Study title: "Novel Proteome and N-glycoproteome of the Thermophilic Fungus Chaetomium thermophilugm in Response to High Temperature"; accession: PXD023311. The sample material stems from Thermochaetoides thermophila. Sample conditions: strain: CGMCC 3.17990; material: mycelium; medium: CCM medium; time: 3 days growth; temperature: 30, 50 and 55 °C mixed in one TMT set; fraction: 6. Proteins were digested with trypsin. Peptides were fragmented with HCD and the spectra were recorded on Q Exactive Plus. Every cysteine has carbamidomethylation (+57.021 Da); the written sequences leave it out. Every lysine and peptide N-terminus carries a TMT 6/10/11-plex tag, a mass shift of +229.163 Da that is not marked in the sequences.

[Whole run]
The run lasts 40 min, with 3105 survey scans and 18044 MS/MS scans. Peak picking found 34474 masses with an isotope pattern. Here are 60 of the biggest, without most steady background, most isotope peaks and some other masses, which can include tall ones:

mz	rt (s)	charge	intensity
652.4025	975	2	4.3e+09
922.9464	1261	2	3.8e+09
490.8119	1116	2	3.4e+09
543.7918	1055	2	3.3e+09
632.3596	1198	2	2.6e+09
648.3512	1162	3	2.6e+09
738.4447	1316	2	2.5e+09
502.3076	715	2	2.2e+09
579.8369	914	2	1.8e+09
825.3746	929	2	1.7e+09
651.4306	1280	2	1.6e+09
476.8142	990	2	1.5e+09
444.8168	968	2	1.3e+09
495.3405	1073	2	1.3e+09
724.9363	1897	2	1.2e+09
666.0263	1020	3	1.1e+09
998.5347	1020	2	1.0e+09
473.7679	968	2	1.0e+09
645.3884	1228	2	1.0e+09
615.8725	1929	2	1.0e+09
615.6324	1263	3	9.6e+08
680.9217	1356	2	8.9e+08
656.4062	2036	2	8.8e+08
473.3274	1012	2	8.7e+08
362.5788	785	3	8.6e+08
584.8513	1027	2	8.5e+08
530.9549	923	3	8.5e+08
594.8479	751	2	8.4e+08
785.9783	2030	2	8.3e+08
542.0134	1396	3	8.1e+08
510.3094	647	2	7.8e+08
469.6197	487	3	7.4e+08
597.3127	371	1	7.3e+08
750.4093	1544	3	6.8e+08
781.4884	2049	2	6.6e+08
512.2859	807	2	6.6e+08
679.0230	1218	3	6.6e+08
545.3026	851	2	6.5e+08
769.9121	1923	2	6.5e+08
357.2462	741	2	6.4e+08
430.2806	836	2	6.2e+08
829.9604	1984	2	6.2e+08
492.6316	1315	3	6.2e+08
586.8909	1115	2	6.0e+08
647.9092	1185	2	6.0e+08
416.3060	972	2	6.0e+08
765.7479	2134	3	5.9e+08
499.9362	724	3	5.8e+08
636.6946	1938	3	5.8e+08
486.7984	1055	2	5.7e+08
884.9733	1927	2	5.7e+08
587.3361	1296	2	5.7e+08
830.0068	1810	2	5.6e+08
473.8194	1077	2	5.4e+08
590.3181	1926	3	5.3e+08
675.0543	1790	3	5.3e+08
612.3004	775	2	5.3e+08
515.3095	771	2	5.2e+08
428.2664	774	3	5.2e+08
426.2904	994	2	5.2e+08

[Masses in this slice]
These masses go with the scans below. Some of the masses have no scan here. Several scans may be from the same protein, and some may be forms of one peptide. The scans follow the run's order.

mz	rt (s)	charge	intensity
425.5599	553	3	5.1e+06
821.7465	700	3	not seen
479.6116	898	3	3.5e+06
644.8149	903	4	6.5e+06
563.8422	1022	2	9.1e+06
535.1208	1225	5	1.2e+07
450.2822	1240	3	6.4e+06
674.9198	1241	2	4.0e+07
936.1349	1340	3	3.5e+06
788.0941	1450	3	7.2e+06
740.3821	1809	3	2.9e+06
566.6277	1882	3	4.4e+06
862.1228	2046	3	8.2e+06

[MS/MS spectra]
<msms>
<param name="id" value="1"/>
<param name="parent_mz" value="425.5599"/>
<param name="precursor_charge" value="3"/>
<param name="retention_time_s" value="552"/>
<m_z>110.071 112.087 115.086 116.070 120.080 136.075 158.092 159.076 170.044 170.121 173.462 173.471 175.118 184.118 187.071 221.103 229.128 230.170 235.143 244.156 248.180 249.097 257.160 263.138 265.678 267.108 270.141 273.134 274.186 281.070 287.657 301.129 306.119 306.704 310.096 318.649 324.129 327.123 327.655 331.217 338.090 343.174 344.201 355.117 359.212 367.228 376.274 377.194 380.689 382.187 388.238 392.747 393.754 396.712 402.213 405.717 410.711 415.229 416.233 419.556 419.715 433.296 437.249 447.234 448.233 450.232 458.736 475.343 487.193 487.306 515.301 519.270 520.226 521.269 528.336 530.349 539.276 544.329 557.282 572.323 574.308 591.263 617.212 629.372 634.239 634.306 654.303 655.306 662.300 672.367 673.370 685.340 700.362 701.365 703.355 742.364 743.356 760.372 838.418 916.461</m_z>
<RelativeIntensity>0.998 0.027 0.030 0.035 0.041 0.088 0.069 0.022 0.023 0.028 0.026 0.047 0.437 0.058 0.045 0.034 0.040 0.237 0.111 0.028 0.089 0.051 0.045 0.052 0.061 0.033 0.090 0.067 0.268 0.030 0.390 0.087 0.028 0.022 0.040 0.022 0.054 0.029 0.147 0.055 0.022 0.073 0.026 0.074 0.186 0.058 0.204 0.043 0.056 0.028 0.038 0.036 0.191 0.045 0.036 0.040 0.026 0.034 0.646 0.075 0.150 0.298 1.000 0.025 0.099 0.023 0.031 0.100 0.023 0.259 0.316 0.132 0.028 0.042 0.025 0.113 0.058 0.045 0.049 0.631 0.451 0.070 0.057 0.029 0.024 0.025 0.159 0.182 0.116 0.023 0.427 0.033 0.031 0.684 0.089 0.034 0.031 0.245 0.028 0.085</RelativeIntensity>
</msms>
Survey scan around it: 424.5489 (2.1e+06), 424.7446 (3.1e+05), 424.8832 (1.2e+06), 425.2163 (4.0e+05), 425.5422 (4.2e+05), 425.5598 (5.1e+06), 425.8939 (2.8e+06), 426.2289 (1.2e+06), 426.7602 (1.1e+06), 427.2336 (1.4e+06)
Explained peaks: y1 +R at 175.12, y2 +V at 274.19, y3 +Y at 437.25, y4 +H at 574.31, y4++ at 287.66, y5 +E at 703.36, y6 +G at 760.37, y6++ at 380.69, y8 +GV at 916.46, y8++ at 458.74, b1 +E at 359.21, b2 +G at 416.23, b3 +V at 515.30, b4 +G at 572.32, b5 +E at 701.37, b6 +H at 838.42, b6++ at 419.72, y1-NH3 at 158.09, y2-NH3 at 257.16, y4-NH3 at 557.28, y5-H2O at 685.34, y5-H2O++ at 343.17, y6-H2O at 742.36, b6-H2O++ at 410.71, a1 at 331.22, a2 at 388.24, a3 at 487.31, a4 at 544.33, a5 at 673.37, precursor-H2O+++ at 419.56, int GE-CO at 159.08, int GE at 187.07, int YV-CO at 235.14, int EH-H2O at 249.10, int YV at 263.14, int EH at 267.11, int HY-CO at 273.13, int HY at 301.13, int GEH-H2O at 306.12, int GEH at 324.13, int GEHY at 487.19, imm H at 110.07, imm R-NH3 at 112.09, imm Y at 136.08, cleaved tag at 230.17
Hits:
* EGVGEHYVR (99%)
Source protein: Mitochondrial ATPase complex subunit ATP10 (CTHT_0009620, G0S0D4, Chaetomium thermophilum)

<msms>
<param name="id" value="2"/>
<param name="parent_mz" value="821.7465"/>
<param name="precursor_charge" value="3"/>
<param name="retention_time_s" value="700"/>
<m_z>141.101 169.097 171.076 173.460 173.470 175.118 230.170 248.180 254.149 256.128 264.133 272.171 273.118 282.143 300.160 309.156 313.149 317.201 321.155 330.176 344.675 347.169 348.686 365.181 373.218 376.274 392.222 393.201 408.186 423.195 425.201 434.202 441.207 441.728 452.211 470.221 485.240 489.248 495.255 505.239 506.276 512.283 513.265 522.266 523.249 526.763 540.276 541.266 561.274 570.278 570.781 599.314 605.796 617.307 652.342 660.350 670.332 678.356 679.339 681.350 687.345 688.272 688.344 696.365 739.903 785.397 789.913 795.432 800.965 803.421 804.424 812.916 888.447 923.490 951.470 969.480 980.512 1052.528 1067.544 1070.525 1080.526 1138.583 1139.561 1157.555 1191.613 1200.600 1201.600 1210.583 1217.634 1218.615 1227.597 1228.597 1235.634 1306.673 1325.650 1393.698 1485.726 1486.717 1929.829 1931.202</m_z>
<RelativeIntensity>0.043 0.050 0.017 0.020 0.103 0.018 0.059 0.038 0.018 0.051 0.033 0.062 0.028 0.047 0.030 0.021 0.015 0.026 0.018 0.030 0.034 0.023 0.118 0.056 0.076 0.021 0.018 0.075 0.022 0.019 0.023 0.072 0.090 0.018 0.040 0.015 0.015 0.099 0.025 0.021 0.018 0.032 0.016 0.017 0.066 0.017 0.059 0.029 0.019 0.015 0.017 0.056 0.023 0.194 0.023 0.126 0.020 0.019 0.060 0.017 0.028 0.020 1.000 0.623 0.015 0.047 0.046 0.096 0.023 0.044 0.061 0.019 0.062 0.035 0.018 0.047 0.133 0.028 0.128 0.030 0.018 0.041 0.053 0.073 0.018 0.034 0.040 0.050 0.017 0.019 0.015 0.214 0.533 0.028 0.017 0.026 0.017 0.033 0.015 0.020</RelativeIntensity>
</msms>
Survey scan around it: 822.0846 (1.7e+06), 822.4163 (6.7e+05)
Explained peaks: y1 +R at 175.12, y2 +P at 272.17, y3 +T at 373.22, y5 +PE at 599.31, y5++ at 300.16, y6 +P at 696.37, y6++ at 348.69, y7 +V at 795.43, y8 +Q at 923.49, y9 +G at 980.51, y10 +S at 1067.54, y11 +A at 1138.58, y12 +P at 1235.63, y13 +A at 1306.67, y14 +S at 1393.70, y18++ at 888.45, b1 +S at 317.20, b3 +GD at 489.25, b4 +Q at 617.31, b5 +A at 688.34, b6 +P at 785.40, b8 +PS at 969.48, b9 +T at 1070.53, b10 +S at 1157.56, b11 +A at 1228.60, b12 +P at 1325.65, y6-H2O at 678.36, y6-NH3 at 679.34, y12-NH3 at 1218.62, b5-H2O at 670.33, b8-H2O at 951.47, b11-H2O at 1210.58, a5 at 660.35, a11 at 1200.60, int AP-CO at 141.10, int AP at 169.10, int SAP at 256.13, int PPS-H2O at 264.13, int SGQ at 273.12, int PPS at 282.14, int PASG at 313.15, int PPET at 425.20, int PASGQ at 441.21, int PPSTS at 470.22, int PASGQV at 540.28, cleaved tag at 230.17, a11 13C at 1201.60
Hits:
* SGDQAPPSTSAPASGQVPPETPR (99%)
Source protein: AMP deaminase (CTHT_0003200, G0RZJ7, Chaetomium thermophilum)

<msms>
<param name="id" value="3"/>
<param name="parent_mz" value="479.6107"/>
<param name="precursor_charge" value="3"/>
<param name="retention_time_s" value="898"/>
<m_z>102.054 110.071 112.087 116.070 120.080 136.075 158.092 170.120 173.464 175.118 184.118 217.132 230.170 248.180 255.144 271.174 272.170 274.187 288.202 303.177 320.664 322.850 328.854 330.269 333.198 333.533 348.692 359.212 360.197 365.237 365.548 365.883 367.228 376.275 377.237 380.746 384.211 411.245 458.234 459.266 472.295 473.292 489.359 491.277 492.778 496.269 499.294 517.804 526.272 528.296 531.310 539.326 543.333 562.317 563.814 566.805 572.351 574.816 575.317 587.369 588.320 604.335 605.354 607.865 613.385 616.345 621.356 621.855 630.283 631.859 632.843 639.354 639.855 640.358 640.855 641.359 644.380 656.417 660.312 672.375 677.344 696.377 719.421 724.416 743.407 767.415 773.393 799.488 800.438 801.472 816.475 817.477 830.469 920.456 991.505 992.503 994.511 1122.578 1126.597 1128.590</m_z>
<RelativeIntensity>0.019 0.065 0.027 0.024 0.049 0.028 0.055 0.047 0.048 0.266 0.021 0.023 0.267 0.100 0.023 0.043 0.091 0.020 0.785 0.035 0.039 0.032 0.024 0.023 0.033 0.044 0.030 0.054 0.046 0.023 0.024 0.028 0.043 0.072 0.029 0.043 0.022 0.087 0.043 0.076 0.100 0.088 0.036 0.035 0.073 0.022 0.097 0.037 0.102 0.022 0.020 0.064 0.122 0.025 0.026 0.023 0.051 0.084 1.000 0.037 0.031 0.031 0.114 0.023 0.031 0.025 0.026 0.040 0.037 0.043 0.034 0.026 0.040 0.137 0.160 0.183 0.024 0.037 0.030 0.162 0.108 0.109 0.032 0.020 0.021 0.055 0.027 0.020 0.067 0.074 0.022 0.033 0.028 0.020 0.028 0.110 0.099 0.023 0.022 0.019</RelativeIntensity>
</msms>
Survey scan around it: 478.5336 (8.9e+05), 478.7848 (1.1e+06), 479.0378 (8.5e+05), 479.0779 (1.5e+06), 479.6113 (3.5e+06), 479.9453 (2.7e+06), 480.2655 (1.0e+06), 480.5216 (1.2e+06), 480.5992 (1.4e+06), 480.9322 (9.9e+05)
Explained peaks: y1 +R at 175.12, y2 +L at 288.20, y4++ +KD at 380.75, b1 +F at 377.24, b2 +N at 491.28, b3 +A at 562.32, b4 +D at 677.34, b5++ +K at 517.80, b6++ +D at 575.32, b7++ +L at 631.86, y1-NH3 at 158.09, y2-NH3 at 271.17, b4-NH3 at 660.31, b6-NH3++ at 566.81, int DKD at 588.32, imm R-NH3 at 112.09, imm F at 120.08, cleaved tag at 230.17
Hits:
* FNADKDLR (85%)
Source protein: SEC7 domain-containing protein (CTHT_0032010, G0S4X5, Chaetomium thermophilum)
Another precursor seems to contribute: EIAEAGLDHVR (3+, m/z 480.27): y2 at 274.19, y3 at 411.25, b2 at 472.30, y4 at 526.27, b3 at 543.33, y5 at 639.35, b4 at 672.38, y6 at 696.38, b5 at 743.41, y7 at 767.42, b6 at 800.44

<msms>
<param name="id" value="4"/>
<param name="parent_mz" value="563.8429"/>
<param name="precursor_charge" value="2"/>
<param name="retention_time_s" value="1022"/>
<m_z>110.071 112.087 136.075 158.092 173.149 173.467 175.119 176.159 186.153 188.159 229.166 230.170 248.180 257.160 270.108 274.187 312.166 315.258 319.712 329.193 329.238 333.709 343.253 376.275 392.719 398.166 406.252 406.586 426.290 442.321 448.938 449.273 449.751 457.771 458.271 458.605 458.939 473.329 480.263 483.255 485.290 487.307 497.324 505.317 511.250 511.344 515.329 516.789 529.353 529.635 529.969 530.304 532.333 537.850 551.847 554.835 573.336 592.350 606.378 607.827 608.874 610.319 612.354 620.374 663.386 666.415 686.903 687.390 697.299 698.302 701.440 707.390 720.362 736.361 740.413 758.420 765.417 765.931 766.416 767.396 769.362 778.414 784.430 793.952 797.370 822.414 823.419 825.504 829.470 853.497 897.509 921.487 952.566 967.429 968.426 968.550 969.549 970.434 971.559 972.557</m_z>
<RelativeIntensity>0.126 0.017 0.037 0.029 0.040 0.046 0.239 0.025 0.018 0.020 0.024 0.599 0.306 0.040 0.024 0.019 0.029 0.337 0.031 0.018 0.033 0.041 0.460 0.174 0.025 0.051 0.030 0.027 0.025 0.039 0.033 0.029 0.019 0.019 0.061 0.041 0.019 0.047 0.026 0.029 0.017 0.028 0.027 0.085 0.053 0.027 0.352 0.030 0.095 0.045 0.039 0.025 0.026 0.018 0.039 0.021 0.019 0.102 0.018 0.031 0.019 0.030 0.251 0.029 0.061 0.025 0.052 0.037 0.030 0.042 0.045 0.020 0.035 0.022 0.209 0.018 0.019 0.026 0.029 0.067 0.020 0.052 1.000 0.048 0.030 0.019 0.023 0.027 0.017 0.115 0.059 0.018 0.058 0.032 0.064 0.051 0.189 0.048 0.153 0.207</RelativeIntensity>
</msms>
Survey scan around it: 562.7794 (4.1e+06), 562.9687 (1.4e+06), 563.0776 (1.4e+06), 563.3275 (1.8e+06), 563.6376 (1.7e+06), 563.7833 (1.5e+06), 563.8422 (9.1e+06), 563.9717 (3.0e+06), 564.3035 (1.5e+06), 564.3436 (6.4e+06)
Explained peaks: y1 +R at 175.12, y2 +V at 274.19, y4 +QI at 515.33, y7 +PGD at 784.43, y7++ at 392.72, b1 +I at 343.25, b3 +PG at 497.32, b4 +D at 612.35, b5 +Q at 740.41, b6 +I at 853.50, b7 +V at 952.57, y1-NH3 at 158.09, y2-NH3 at 257.16, y7-H2O at 766.42, y7-NH3 at 767.40, a1 at 315.26, a6 at 825.50, precursor-H2O++ at 554.84, int PGD at 270.11, int PGDQ at 398.17, int PGDQI at 511.25, int PGDQIV at 610.32, imm R-NH3 at 112.09, cleaved tag at 230.17
Hits:
* IPGDQIVR (99%)
Source protein: Replication factor C subunit 3 (CTHT_0000720, G0RYV6, Chaetomium thermophilum)

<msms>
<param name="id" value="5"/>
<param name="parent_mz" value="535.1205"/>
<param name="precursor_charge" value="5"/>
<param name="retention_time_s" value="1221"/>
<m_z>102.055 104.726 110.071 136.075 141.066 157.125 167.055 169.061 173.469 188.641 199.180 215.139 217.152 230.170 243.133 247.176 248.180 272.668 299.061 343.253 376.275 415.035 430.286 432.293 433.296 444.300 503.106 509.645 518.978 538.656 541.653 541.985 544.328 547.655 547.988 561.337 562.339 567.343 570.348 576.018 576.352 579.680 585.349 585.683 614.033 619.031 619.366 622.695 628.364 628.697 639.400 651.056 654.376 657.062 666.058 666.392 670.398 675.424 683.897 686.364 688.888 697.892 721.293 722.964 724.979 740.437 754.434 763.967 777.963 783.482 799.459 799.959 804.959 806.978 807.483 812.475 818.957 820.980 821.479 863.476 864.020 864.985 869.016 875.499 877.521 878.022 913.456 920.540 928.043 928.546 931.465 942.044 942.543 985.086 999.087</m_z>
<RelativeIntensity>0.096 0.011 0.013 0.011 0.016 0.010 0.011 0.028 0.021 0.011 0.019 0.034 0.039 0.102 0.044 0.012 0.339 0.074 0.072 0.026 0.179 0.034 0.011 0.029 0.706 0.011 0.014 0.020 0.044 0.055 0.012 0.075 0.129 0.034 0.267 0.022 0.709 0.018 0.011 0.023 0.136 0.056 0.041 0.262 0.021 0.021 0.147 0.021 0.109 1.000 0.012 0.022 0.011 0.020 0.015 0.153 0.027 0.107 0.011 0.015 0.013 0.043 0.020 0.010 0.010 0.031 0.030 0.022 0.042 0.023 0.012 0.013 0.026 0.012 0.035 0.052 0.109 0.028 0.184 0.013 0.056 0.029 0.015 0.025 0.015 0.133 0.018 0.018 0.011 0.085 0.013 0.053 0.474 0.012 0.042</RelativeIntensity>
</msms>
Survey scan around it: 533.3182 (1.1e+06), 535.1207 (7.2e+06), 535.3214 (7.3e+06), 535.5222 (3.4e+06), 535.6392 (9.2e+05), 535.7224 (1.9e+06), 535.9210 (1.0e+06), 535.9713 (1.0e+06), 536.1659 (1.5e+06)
Explained peaks: none
Hits: not identified

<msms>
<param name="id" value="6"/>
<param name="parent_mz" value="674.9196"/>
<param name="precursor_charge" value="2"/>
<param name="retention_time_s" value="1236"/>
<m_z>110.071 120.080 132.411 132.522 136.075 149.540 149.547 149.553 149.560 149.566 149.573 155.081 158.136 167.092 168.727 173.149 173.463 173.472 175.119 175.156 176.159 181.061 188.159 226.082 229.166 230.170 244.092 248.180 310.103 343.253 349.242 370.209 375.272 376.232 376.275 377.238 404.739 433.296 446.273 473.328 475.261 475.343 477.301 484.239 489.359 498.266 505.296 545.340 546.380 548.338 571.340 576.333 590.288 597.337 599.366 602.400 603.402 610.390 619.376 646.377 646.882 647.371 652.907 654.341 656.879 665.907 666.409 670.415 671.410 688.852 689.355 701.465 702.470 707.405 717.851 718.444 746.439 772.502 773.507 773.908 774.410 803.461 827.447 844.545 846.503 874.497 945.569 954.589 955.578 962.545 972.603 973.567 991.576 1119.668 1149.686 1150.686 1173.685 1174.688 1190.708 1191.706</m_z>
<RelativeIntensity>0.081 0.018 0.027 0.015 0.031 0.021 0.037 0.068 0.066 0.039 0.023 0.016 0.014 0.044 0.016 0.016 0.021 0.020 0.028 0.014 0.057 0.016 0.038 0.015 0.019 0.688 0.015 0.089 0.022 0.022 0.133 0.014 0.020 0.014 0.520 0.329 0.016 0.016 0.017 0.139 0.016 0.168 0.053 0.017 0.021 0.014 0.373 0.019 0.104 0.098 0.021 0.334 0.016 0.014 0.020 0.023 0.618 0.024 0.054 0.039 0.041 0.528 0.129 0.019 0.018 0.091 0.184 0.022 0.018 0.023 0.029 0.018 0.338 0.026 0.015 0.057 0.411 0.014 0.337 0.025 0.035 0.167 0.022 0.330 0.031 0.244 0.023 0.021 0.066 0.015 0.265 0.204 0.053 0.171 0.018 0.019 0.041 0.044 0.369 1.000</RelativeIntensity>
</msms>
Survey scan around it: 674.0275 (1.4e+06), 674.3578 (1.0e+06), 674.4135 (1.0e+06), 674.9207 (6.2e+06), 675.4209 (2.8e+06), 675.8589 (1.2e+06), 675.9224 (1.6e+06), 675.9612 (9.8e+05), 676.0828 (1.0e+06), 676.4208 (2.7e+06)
Explained peaks: y1 +K at 376.28, y2 +V at 475.34, y3 +A at 546.38, y4 +G at 603.40, y5 +V at 702.47, y6 +A at 773.51, y7 +A at 844.55, y8 +Q at 972.60, b1 +F at 377.24, b2 +Q at 505.30, b3 +A at 576.33, b4 +A at 647.37, b5 +V at 746.44, b6 +G at 803.46, b7 +A at 874.50, b8 +V at 973.57, y8-NH3 at 955.58, a1 at 349.24, a2 at 477.30, a3 at 548.34, a4 at 619.38, a5 at 718.44, a7 at 846.50, a8 at 945.57, precursor-NH3++ at 666.41, int QAAV at 370.21, imm F at 120.08, cleaved tag at 230.17
Hits:
* FQAAVGAVK (99%)
Source protein: GST N-terminal domain-containing protein (CTHT_0051910, G0SDI5, Chaetomium thermophilum)

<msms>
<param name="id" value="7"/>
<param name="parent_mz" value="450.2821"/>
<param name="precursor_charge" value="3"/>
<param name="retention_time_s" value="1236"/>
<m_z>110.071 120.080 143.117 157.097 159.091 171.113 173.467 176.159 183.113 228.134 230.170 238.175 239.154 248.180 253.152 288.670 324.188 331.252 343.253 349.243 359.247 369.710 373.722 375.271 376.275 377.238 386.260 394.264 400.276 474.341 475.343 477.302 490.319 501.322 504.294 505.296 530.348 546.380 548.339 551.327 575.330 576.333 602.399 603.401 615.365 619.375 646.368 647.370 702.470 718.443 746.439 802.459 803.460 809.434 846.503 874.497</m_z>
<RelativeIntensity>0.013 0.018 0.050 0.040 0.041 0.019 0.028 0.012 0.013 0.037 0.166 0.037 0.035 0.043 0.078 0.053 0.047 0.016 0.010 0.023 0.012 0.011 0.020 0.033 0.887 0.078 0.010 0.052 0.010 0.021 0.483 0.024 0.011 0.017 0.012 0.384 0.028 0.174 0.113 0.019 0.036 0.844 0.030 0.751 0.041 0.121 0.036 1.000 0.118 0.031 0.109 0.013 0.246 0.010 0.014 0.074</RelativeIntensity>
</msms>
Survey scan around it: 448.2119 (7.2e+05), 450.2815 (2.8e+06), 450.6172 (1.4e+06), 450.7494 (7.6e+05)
Same neutral mass as scan 6, at another charge and at about the same time. Recurring here: that scan's b5, b6, b7, y1, y2, y3, y4 and y5.
Explained peaks: y1 +K at 376.28, y2 +V at 475.34, y2++ at 238.18, y3 +A at 546.38, y4 +G at 603.40, y5 +V at 702.47, b1 +F at 377.24, b2 +Q at 505.30, b3 +A at 576.33, b4 +A at 647.37, b5 +V at 746.44, b6 +G at 803.46, b7 +A at 874.50, y1-NH3 at 359.25, a1 at 349.24, a2 at 477.30, a3 at 548.34, a4 at 619.38, a5 at 718.44, a7 at 846.50, int AV-CO at 143.12, int VG at 157.10, int AV at 171.11, int AVG at 228.13, imm F at 120.08, cleaved tag at 230.17
Hits:
* FQAAVGAVK (99%)
Source protein: GST N-terminal domain-containing protein (CTHT_0051910, G0SDI5, Chaetomium thermophilum)

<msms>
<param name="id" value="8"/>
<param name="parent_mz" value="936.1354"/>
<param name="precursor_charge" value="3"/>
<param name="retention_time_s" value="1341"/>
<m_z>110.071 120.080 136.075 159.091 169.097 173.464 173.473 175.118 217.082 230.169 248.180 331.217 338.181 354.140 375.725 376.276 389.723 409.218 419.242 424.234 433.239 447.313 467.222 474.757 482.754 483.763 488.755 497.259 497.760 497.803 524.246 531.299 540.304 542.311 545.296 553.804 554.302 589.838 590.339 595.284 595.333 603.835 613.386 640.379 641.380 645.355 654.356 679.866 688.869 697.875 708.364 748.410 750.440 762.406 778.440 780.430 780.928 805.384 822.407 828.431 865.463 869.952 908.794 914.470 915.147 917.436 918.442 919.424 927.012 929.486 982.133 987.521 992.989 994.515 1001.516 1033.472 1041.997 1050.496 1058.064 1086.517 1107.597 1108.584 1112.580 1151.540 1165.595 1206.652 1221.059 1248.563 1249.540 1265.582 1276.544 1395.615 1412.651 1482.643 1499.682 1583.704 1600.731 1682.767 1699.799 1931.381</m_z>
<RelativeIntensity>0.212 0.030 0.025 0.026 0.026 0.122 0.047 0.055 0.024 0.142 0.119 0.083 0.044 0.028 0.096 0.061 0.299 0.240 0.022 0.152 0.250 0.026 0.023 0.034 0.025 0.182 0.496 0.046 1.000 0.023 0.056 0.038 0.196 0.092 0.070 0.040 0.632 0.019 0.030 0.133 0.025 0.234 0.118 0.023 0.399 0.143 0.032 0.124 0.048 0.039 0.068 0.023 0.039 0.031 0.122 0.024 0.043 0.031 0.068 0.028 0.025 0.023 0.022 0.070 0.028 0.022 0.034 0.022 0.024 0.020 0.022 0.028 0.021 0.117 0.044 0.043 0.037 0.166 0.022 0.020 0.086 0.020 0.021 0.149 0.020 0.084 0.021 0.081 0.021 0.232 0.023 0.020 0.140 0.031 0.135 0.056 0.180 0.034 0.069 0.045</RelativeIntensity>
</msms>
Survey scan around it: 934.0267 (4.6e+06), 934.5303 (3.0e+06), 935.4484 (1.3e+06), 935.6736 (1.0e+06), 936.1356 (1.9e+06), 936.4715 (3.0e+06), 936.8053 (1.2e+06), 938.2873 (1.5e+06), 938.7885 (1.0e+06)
Explained peaks: y1 +R at 175.12, y2 +Y at 338.18, y3 +A at 409.22, y4 +D at 524.25, y5 +A at 595.28, y6 +I at 708.36, y7 +N at 822.41, y9 +NN at 1050.50, y10 +T at 1151.54, y11 +N at 1265.58, y12 +F at 1412.65, y13 +S at 1499.68, y14 +T at 1600.73, y15 +V at 1699.80, b1 +T at 331.22, b3 +PN at 542.31, b4 +V at 641.38, b5 +H at 778.44, b5++ at 389.72, b6 +S at 865.46, b6++ at 433.24, b7 +E at 994.52, b7++ at 497.76, b8 +I at 1107.60, b8++ at 554.30, b9++ +V at 603.84, b10++ +T at 654.36, b11++ +S at 697.88, b13++ +FN at 828.43, b16++ +TNN at 992.99, y7-NH3 at 805.38, y8-H2O at 918.44, y8-NH3 at 919.42, y9-NH3 at 1033.47, y11-NH3 at 1248.56, y12-NH3 at 1395.62, y13-NH3 at 1482.64, y14-NH3 at 1583.70, y15-NH3 at 1682.77, b6-H2O++ at 424.23, b7-H2O++ at 488.76, b8-H2O++ at 545.30, b10-H2O++ at 645.36, b11-H2O++ at 688.87, b12-H2O++ at 762.41, b14-H2O++ at 869.95, a4 at 613.39, a5 at 750.44, int SE at 217.08, int HSE at 354.14, int HSEI at 467.22, imm H at 110.07, imm F at 120.08, imm Y at 136.08, cleaved tag at 230.17
Hits:
* TPNVHSEIVTSFNTNNNIADAYR (99%)
Source protein: EKC/KEOPS complex subunit CGI121 (CTHT_0074650, G0SI63, Chaetomium thermophilum)

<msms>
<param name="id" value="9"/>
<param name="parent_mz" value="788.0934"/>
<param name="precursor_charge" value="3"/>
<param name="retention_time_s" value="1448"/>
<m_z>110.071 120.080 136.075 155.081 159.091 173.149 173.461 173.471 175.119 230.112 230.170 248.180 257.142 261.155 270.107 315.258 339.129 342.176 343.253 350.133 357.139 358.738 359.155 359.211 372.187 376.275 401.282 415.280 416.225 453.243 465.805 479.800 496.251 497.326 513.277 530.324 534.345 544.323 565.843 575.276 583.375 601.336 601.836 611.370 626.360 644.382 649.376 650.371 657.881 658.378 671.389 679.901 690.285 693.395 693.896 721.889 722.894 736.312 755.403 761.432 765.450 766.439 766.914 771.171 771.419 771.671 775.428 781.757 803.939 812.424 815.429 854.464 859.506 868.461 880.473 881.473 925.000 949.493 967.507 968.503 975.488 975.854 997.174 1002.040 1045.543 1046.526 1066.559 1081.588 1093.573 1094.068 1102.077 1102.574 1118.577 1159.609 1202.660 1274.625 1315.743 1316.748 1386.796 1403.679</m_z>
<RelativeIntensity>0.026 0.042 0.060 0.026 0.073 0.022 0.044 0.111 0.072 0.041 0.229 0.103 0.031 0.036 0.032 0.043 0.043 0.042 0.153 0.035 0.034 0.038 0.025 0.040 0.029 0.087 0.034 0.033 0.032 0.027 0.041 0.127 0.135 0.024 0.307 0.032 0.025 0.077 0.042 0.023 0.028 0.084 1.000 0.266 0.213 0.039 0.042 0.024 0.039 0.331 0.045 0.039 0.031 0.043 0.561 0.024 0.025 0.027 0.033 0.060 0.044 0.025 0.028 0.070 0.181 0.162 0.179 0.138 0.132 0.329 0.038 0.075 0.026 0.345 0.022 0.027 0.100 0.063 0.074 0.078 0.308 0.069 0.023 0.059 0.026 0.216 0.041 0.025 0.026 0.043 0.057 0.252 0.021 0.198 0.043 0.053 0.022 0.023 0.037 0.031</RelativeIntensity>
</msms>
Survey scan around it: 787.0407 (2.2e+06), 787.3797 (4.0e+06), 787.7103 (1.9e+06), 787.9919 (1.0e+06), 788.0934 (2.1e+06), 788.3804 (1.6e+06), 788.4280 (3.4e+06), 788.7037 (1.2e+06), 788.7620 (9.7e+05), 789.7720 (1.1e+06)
Explained peaks: y1 +R at 175.12, y4 +GPS at 416.23, y5 +P at 513.28, y5++ at 257.14, y6 +L at 626.36, y7 +E at 755.40, y8 +G at 812.42, y9 +Y at 975.49, y10 +A at 1046.53, y11 +L at 1159.61, y12 +D at 1274.63, y13 +E at 1403.68, b1 +E at 359.21, b2++ +K at 358.74, b3++ +L at 415.28, b4++ +E at 479.80, b5++ +E at 544.32, b6 +D at 1202.66, b6++ at 601.84, b7 +L at 1315.74, b7++ at 658.38, b8 +A at 1386.80, b8++ at 693.90, b9++ +Y at 775.43, b10++ +G at 803.94, b11++ +E at 868.46, b12++ +L at 925.00, b14++ +PG at 1002.04, y3-NH3 at 342.18, y5-NH3 at 496.25, b7-H2O++ at 649.38, b9-NH3++ at 766.91, precursor-H2O+++ at 781.76, int PG at 155.08, int YGE at 350.13, imm Y at 136.08, cleaved tag at 230.17, b7 13C at 1316.75
Hits:
* EKLEEDLAYGELPGPSR isolated at M+1 (99%)
Source protein: Putative calcium-dependent phospholipid binding protein (CTHT_0008260, G0S004, Chaetomium thermophilum)

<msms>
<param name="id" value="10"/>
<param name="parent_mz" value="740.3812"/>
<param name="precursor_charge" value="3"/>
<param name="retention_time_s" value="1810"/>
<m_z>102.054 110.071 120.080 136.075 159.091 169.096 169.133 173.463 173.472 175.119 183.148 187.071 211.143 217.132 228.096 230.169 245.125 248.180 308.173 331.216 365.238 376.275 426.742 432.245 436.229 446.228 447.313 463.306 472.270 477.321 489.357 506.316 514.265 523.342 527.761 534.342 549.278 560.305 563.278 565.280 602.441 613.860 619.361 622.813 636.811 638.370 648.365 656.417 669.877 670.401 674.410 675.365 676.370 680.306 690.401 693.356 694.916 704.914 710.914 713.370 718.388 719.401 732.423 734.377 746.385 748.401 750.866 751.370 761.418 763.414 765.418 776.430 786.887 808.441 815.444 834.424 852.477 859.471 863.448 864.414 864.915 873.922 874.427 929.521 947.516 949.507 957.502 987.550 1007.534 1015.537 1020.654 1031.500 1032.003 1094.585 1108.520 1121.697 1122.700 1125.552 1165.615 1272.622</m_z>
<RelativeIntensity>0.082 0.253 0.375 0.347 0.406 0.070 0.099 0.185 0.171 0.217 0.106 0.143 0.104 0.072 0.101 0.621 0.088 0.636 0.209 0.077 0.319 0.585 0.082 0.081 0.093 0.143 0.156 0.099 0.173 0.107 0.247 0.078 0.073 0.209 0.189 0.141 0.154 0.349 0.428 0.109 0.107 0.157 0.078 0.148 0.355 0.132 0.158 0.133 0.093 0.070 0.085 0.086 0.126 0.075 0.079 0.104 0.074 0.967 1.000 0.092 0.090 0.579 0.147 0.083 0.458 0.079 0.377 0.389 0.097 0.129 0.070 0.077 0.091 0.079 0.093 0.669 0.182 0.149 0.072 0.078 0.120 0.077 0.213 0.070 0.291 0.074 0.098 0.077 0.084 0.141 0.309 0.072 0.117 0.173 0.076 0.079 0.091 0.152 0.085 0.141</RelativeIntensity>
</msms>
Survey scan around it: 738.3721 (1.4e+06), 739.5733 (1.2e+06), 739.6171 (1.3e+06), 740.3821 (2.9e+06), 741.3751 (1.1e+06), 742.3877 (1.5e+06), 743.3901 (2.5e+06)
Explained peaks: y1 +R at 175.12, y6 at 648.37, y7 +A at 719.40, y8 +D at 834.42, y9 +I at 947.52, y10 +F at 1094.59, y11 +A at 1165.62, b3++ +NRD at 308.17, b5++ +FE at 446.23, b6++ +Y at 527.76, b7 +A at 1125.55, b7++ at 563.28, b8 +F at 1272.62, b8++ at 636.81, b9++ +I at 693.36, b10++ +D at 750.87, y2-NH3 at 245.13, b5-NH3 at 874.43, b7-NH3 at 1108.52, b13-H2O++ at 864.41, b13-NH3++ at 864.92, precursor-H2O+++ at 734.38, imm E at 102.05, imm F at 120.08, imm Y at 136.08, cleaved tag at 230.17, b10++ 13C at 751.37
Hits:
* NRDFEYAFIDASSVISR (99%)
Source protein: EKC/KEOPS complex subunit CGI121 (CTHT_0074650, G0SI63, Chaetomium thermophilum)

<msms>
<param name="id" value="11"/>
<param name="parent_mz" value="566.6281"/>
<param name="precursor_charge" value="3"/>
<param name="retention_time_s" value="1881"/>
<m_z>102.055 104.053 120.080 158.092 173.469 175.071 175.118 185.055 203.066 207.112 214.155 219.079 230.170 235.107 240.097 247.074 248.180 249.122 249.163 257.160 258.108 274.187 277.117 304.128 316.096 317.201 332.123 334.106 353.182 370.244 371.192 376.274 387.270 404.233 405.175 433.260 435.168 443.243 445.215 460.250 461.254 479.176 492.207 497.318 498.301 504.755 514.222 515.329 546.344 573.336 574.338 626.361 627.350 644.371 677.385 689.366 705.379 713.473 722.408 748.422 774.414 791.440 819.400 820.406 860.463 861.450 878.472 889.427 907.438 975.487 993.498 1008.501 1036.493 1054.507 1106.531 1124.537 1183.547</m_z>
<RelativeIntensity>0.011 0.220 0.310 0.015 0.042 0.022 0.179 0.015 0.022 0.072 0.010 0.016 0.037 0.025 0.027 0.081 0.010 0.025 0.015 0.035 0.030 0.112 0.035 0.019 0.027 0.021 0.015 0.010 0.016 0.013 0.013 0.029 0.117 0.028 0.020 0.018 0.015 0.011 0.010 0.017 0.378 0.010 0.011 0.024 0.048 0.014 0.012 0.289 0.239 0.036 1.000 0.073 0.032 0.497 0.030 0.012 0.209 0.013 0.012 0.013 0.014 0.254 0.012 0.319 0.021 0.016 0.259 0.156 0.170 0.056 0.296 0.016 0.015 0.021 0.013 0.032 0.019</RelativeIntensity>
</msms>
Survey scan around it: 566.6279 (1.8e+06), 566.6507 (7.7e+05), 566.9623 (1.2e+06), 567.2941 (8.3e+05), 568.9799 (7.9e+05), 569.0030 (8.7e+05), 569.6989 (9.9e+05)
Explained peaks: y1 +R at 175.12, y2 +V at 274.19, y3 +I at 387.27, y4 +Q at 515.33, y5 +E at 644.37, y6 +F at 791.44, y7 +S at 878.47, y8 +D at 993.50, y9 +M at 1124.54, b1 +S at 317.20, b2 +S at 404.23, b3 +G at 461.25, b4 +L at 574.34, b5 +M at 705.38, b6 +D at 820.41, b7 +S at 907.44, b8 +F at 1054.51, b9 +E at 1183.55, y1-NH3 at 158.09, y2-NH3 at 257.16, y3-NH3 at 370.24, y4-H2O at 497.32, y4-NH3 at 498.30, y5-H2O at 626.36, y5-NH3 at 627.35, y6-NH3 at 774.41, y7-H2O at 860.46, y7-NH3 at 861.45, y8-H2O at 975.49, y9-H2O at 1106.53, b3-H2O at 443.24, b7-H2O at 889.43, b8-H2O at 1036.49, a3 at 433.26, a4 at 546.34, a5 at 677.39, int DS-CO at 175.07, int DS-H2O at 185.06, int DS at 203.07, int SF-CO at 207.11, int MD-CO at 219.08, int SF at 235.11, int EQ-H2O at 240.10, int MD at 247.07, int FE-CO at 249.12, int EQ at 258.11, int FE at 277.12, int MDS-H2O at 316.10, int MDS at 334.11, int EQI-H2O at 353.18, int EQI at 371.19, int FEQ at 405.18, int DSFE at 479.18, int SFEQ at 492.21, imm E at 102.06, imm M at 104.05, imm F at 120.08, cleaved tag at 230.17
Hits:
* SSGLMDSFEQIVR (99%)
Source protein: AMP deaminase (CTHT_0003200, G0RZJ7, Chaetomium thermophilum)

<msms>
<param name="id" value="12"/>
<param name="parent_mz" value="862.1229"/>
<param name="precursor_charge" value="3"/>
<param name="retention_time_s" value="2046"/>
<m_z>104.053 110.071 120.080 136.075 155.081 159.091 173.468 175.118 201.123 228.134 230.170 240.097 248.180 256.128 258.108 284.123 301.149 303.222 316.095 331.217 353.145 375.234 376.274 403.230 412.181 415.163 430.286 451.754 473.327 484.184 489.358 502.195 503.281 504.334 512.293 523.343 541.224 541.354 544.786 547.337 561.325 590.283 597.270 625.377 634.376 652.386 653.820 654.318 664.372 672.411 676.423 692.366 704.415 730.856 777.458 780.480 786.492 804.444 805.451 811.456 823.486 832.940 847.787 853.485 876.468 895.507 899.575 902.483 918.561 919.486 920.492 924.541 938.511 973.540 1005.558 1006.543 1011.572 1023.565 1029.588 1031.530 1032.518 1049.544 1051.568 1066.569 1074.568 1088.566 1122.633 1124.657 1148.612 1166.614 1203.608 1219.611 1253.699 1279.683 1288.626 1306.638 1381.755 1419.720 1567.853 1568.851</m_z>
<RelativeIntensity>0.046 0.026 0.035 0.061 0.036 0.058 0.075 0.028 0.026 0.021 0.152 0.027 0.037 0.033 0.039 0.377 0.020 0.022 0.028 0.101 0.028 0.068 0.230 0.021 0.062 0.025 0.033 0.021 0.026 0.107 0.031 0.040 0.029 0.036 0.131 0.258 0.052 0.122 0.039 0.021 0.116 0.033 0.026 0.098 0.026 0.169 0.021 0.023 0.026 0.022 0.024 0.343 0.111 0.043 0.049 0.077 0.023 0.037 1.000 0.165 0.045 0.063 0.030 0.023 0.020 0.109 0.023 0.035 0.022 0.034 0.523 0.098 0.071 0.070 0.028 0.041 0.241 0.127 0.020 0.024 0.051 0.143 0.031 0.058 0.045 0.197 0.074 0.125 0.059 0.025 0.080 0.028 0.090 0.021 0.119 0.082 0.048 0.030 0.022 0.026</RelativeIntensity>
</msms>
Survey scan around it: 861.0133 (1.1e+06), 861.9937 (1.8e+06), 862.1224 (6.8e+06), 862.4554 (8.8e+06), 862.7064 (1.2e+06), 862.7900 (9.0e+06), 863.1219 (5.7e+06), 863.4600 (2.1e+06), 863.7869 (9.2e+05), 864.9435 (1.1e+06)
Explained peaks: y1 +R at 175.12, y3 +SL at 375.23, y4 +H at 512.29, y5 +L at 625.38, y6 +W at 811.46, y7 +L at 924.54, y8 +S at 1011.57, y9 +L at 1124.66, y10 +E at 1253.70, y11 +Q at 1381.76, y14++ +PGE at 832.94, b1 +T at 331.22, b3 +PL at 541.35, b4 +Y at 704.42, b6 +TD at 920.49, b8 +PG at 1074.57, b9 +E at 1203.61, b3-H2O at 523.34, b6-H2O at 902.48, a1 at 303.22, a4 at 676.42, int PG at 155.08, int LS at 201.12, int EQ-H2O at 240.10, int EQ at 258.11, int PGE at 284.12, int PGEQ at 412.18, int PGEQE at 541.22, int PLYTD at 590.28, imm H at 110.07, imm Y at 136.08, imm W at 159.09, cleaved tag at 230.17
Hits:
* TPLYTDPGEQELSLWLHSLR (99%)
Source protein: Pseudouridine synthase RsuA/RluA-like domain-containing protein (CTHT_0046360, G0S9L9, Chaetomium thermophilum)

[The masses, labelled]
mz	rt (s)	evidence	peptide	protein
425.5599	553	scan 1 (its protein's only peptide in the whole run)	EGVGEHYVR	Mitochondrial ATPase complex subunit ATP10 (G0S0D4) (rests on one peptide)
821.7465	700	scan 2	SGDQAPPSTSAPASGQVPPETPR	AMP deaminase (G0RZJ7)
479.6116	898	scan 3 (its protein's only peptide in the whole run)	FNADKDLR	SEC7 domain-containing protein (G0S4X5) (rests on one peptide)
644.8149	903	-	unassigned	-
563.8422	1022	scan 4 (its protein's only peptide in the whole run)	IPGDQIVR	Replication factor C subunit 3 (G0RYV6) (rests on one peptide)
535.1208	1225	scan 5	unassigned	-
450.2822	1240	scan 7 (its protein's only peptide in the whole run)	FQAAVGAVK	GST N-terminal domain-containing protein (G0SDI5) (rests on one peptide)
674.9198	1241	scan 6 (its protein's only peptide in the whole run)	FQAAVGAVK	GST N-terminal domain-containing protein (G0SDI5) (rests on one peptide)
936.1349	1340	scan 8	TPNVHSEIVTSFNTNNNIADAYR	EKC/KEOPS complex subunit CGI121 (G0SI63)
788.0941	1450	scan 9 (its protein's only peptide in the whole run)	EKLEEDLAYGELPGPSR isolated at M+1	Putative calcium-dependent phospholipid binding protein (G0S004) (rests on one peptide)
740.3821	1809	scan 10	NRDFEYAFIDASSVISR	EKC/KEOPS complex subunit CGI121 (G0SI63)
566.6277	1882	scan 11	SSGLMDSFEQIVR	AMP deaminase (G0RZJ7)
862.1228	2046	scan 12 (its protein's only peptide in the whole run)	TPLYTDPGEQELSLWLHSLR	Pseudouridine synthase RsuA/RluA-like domain-containing protein (G0S9L9) (rests on one peptide)

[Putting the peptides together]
- Scans 2 and 11: 2 peptides of AMP deaminase (CTHT_0003200, G0RZJ7, Chaetomium thermophilum). These scans cover residues 371-393 and 686-698 of its 1142 residues.
- Scans 8 and 10: 2 peptides of EKC/KEOPS complex subunit CGI121 (CTHT_0074650, G0SI63, Chaetomium thermophilum). These scans cover residues 39-55 and 76-98 of its 204 residues.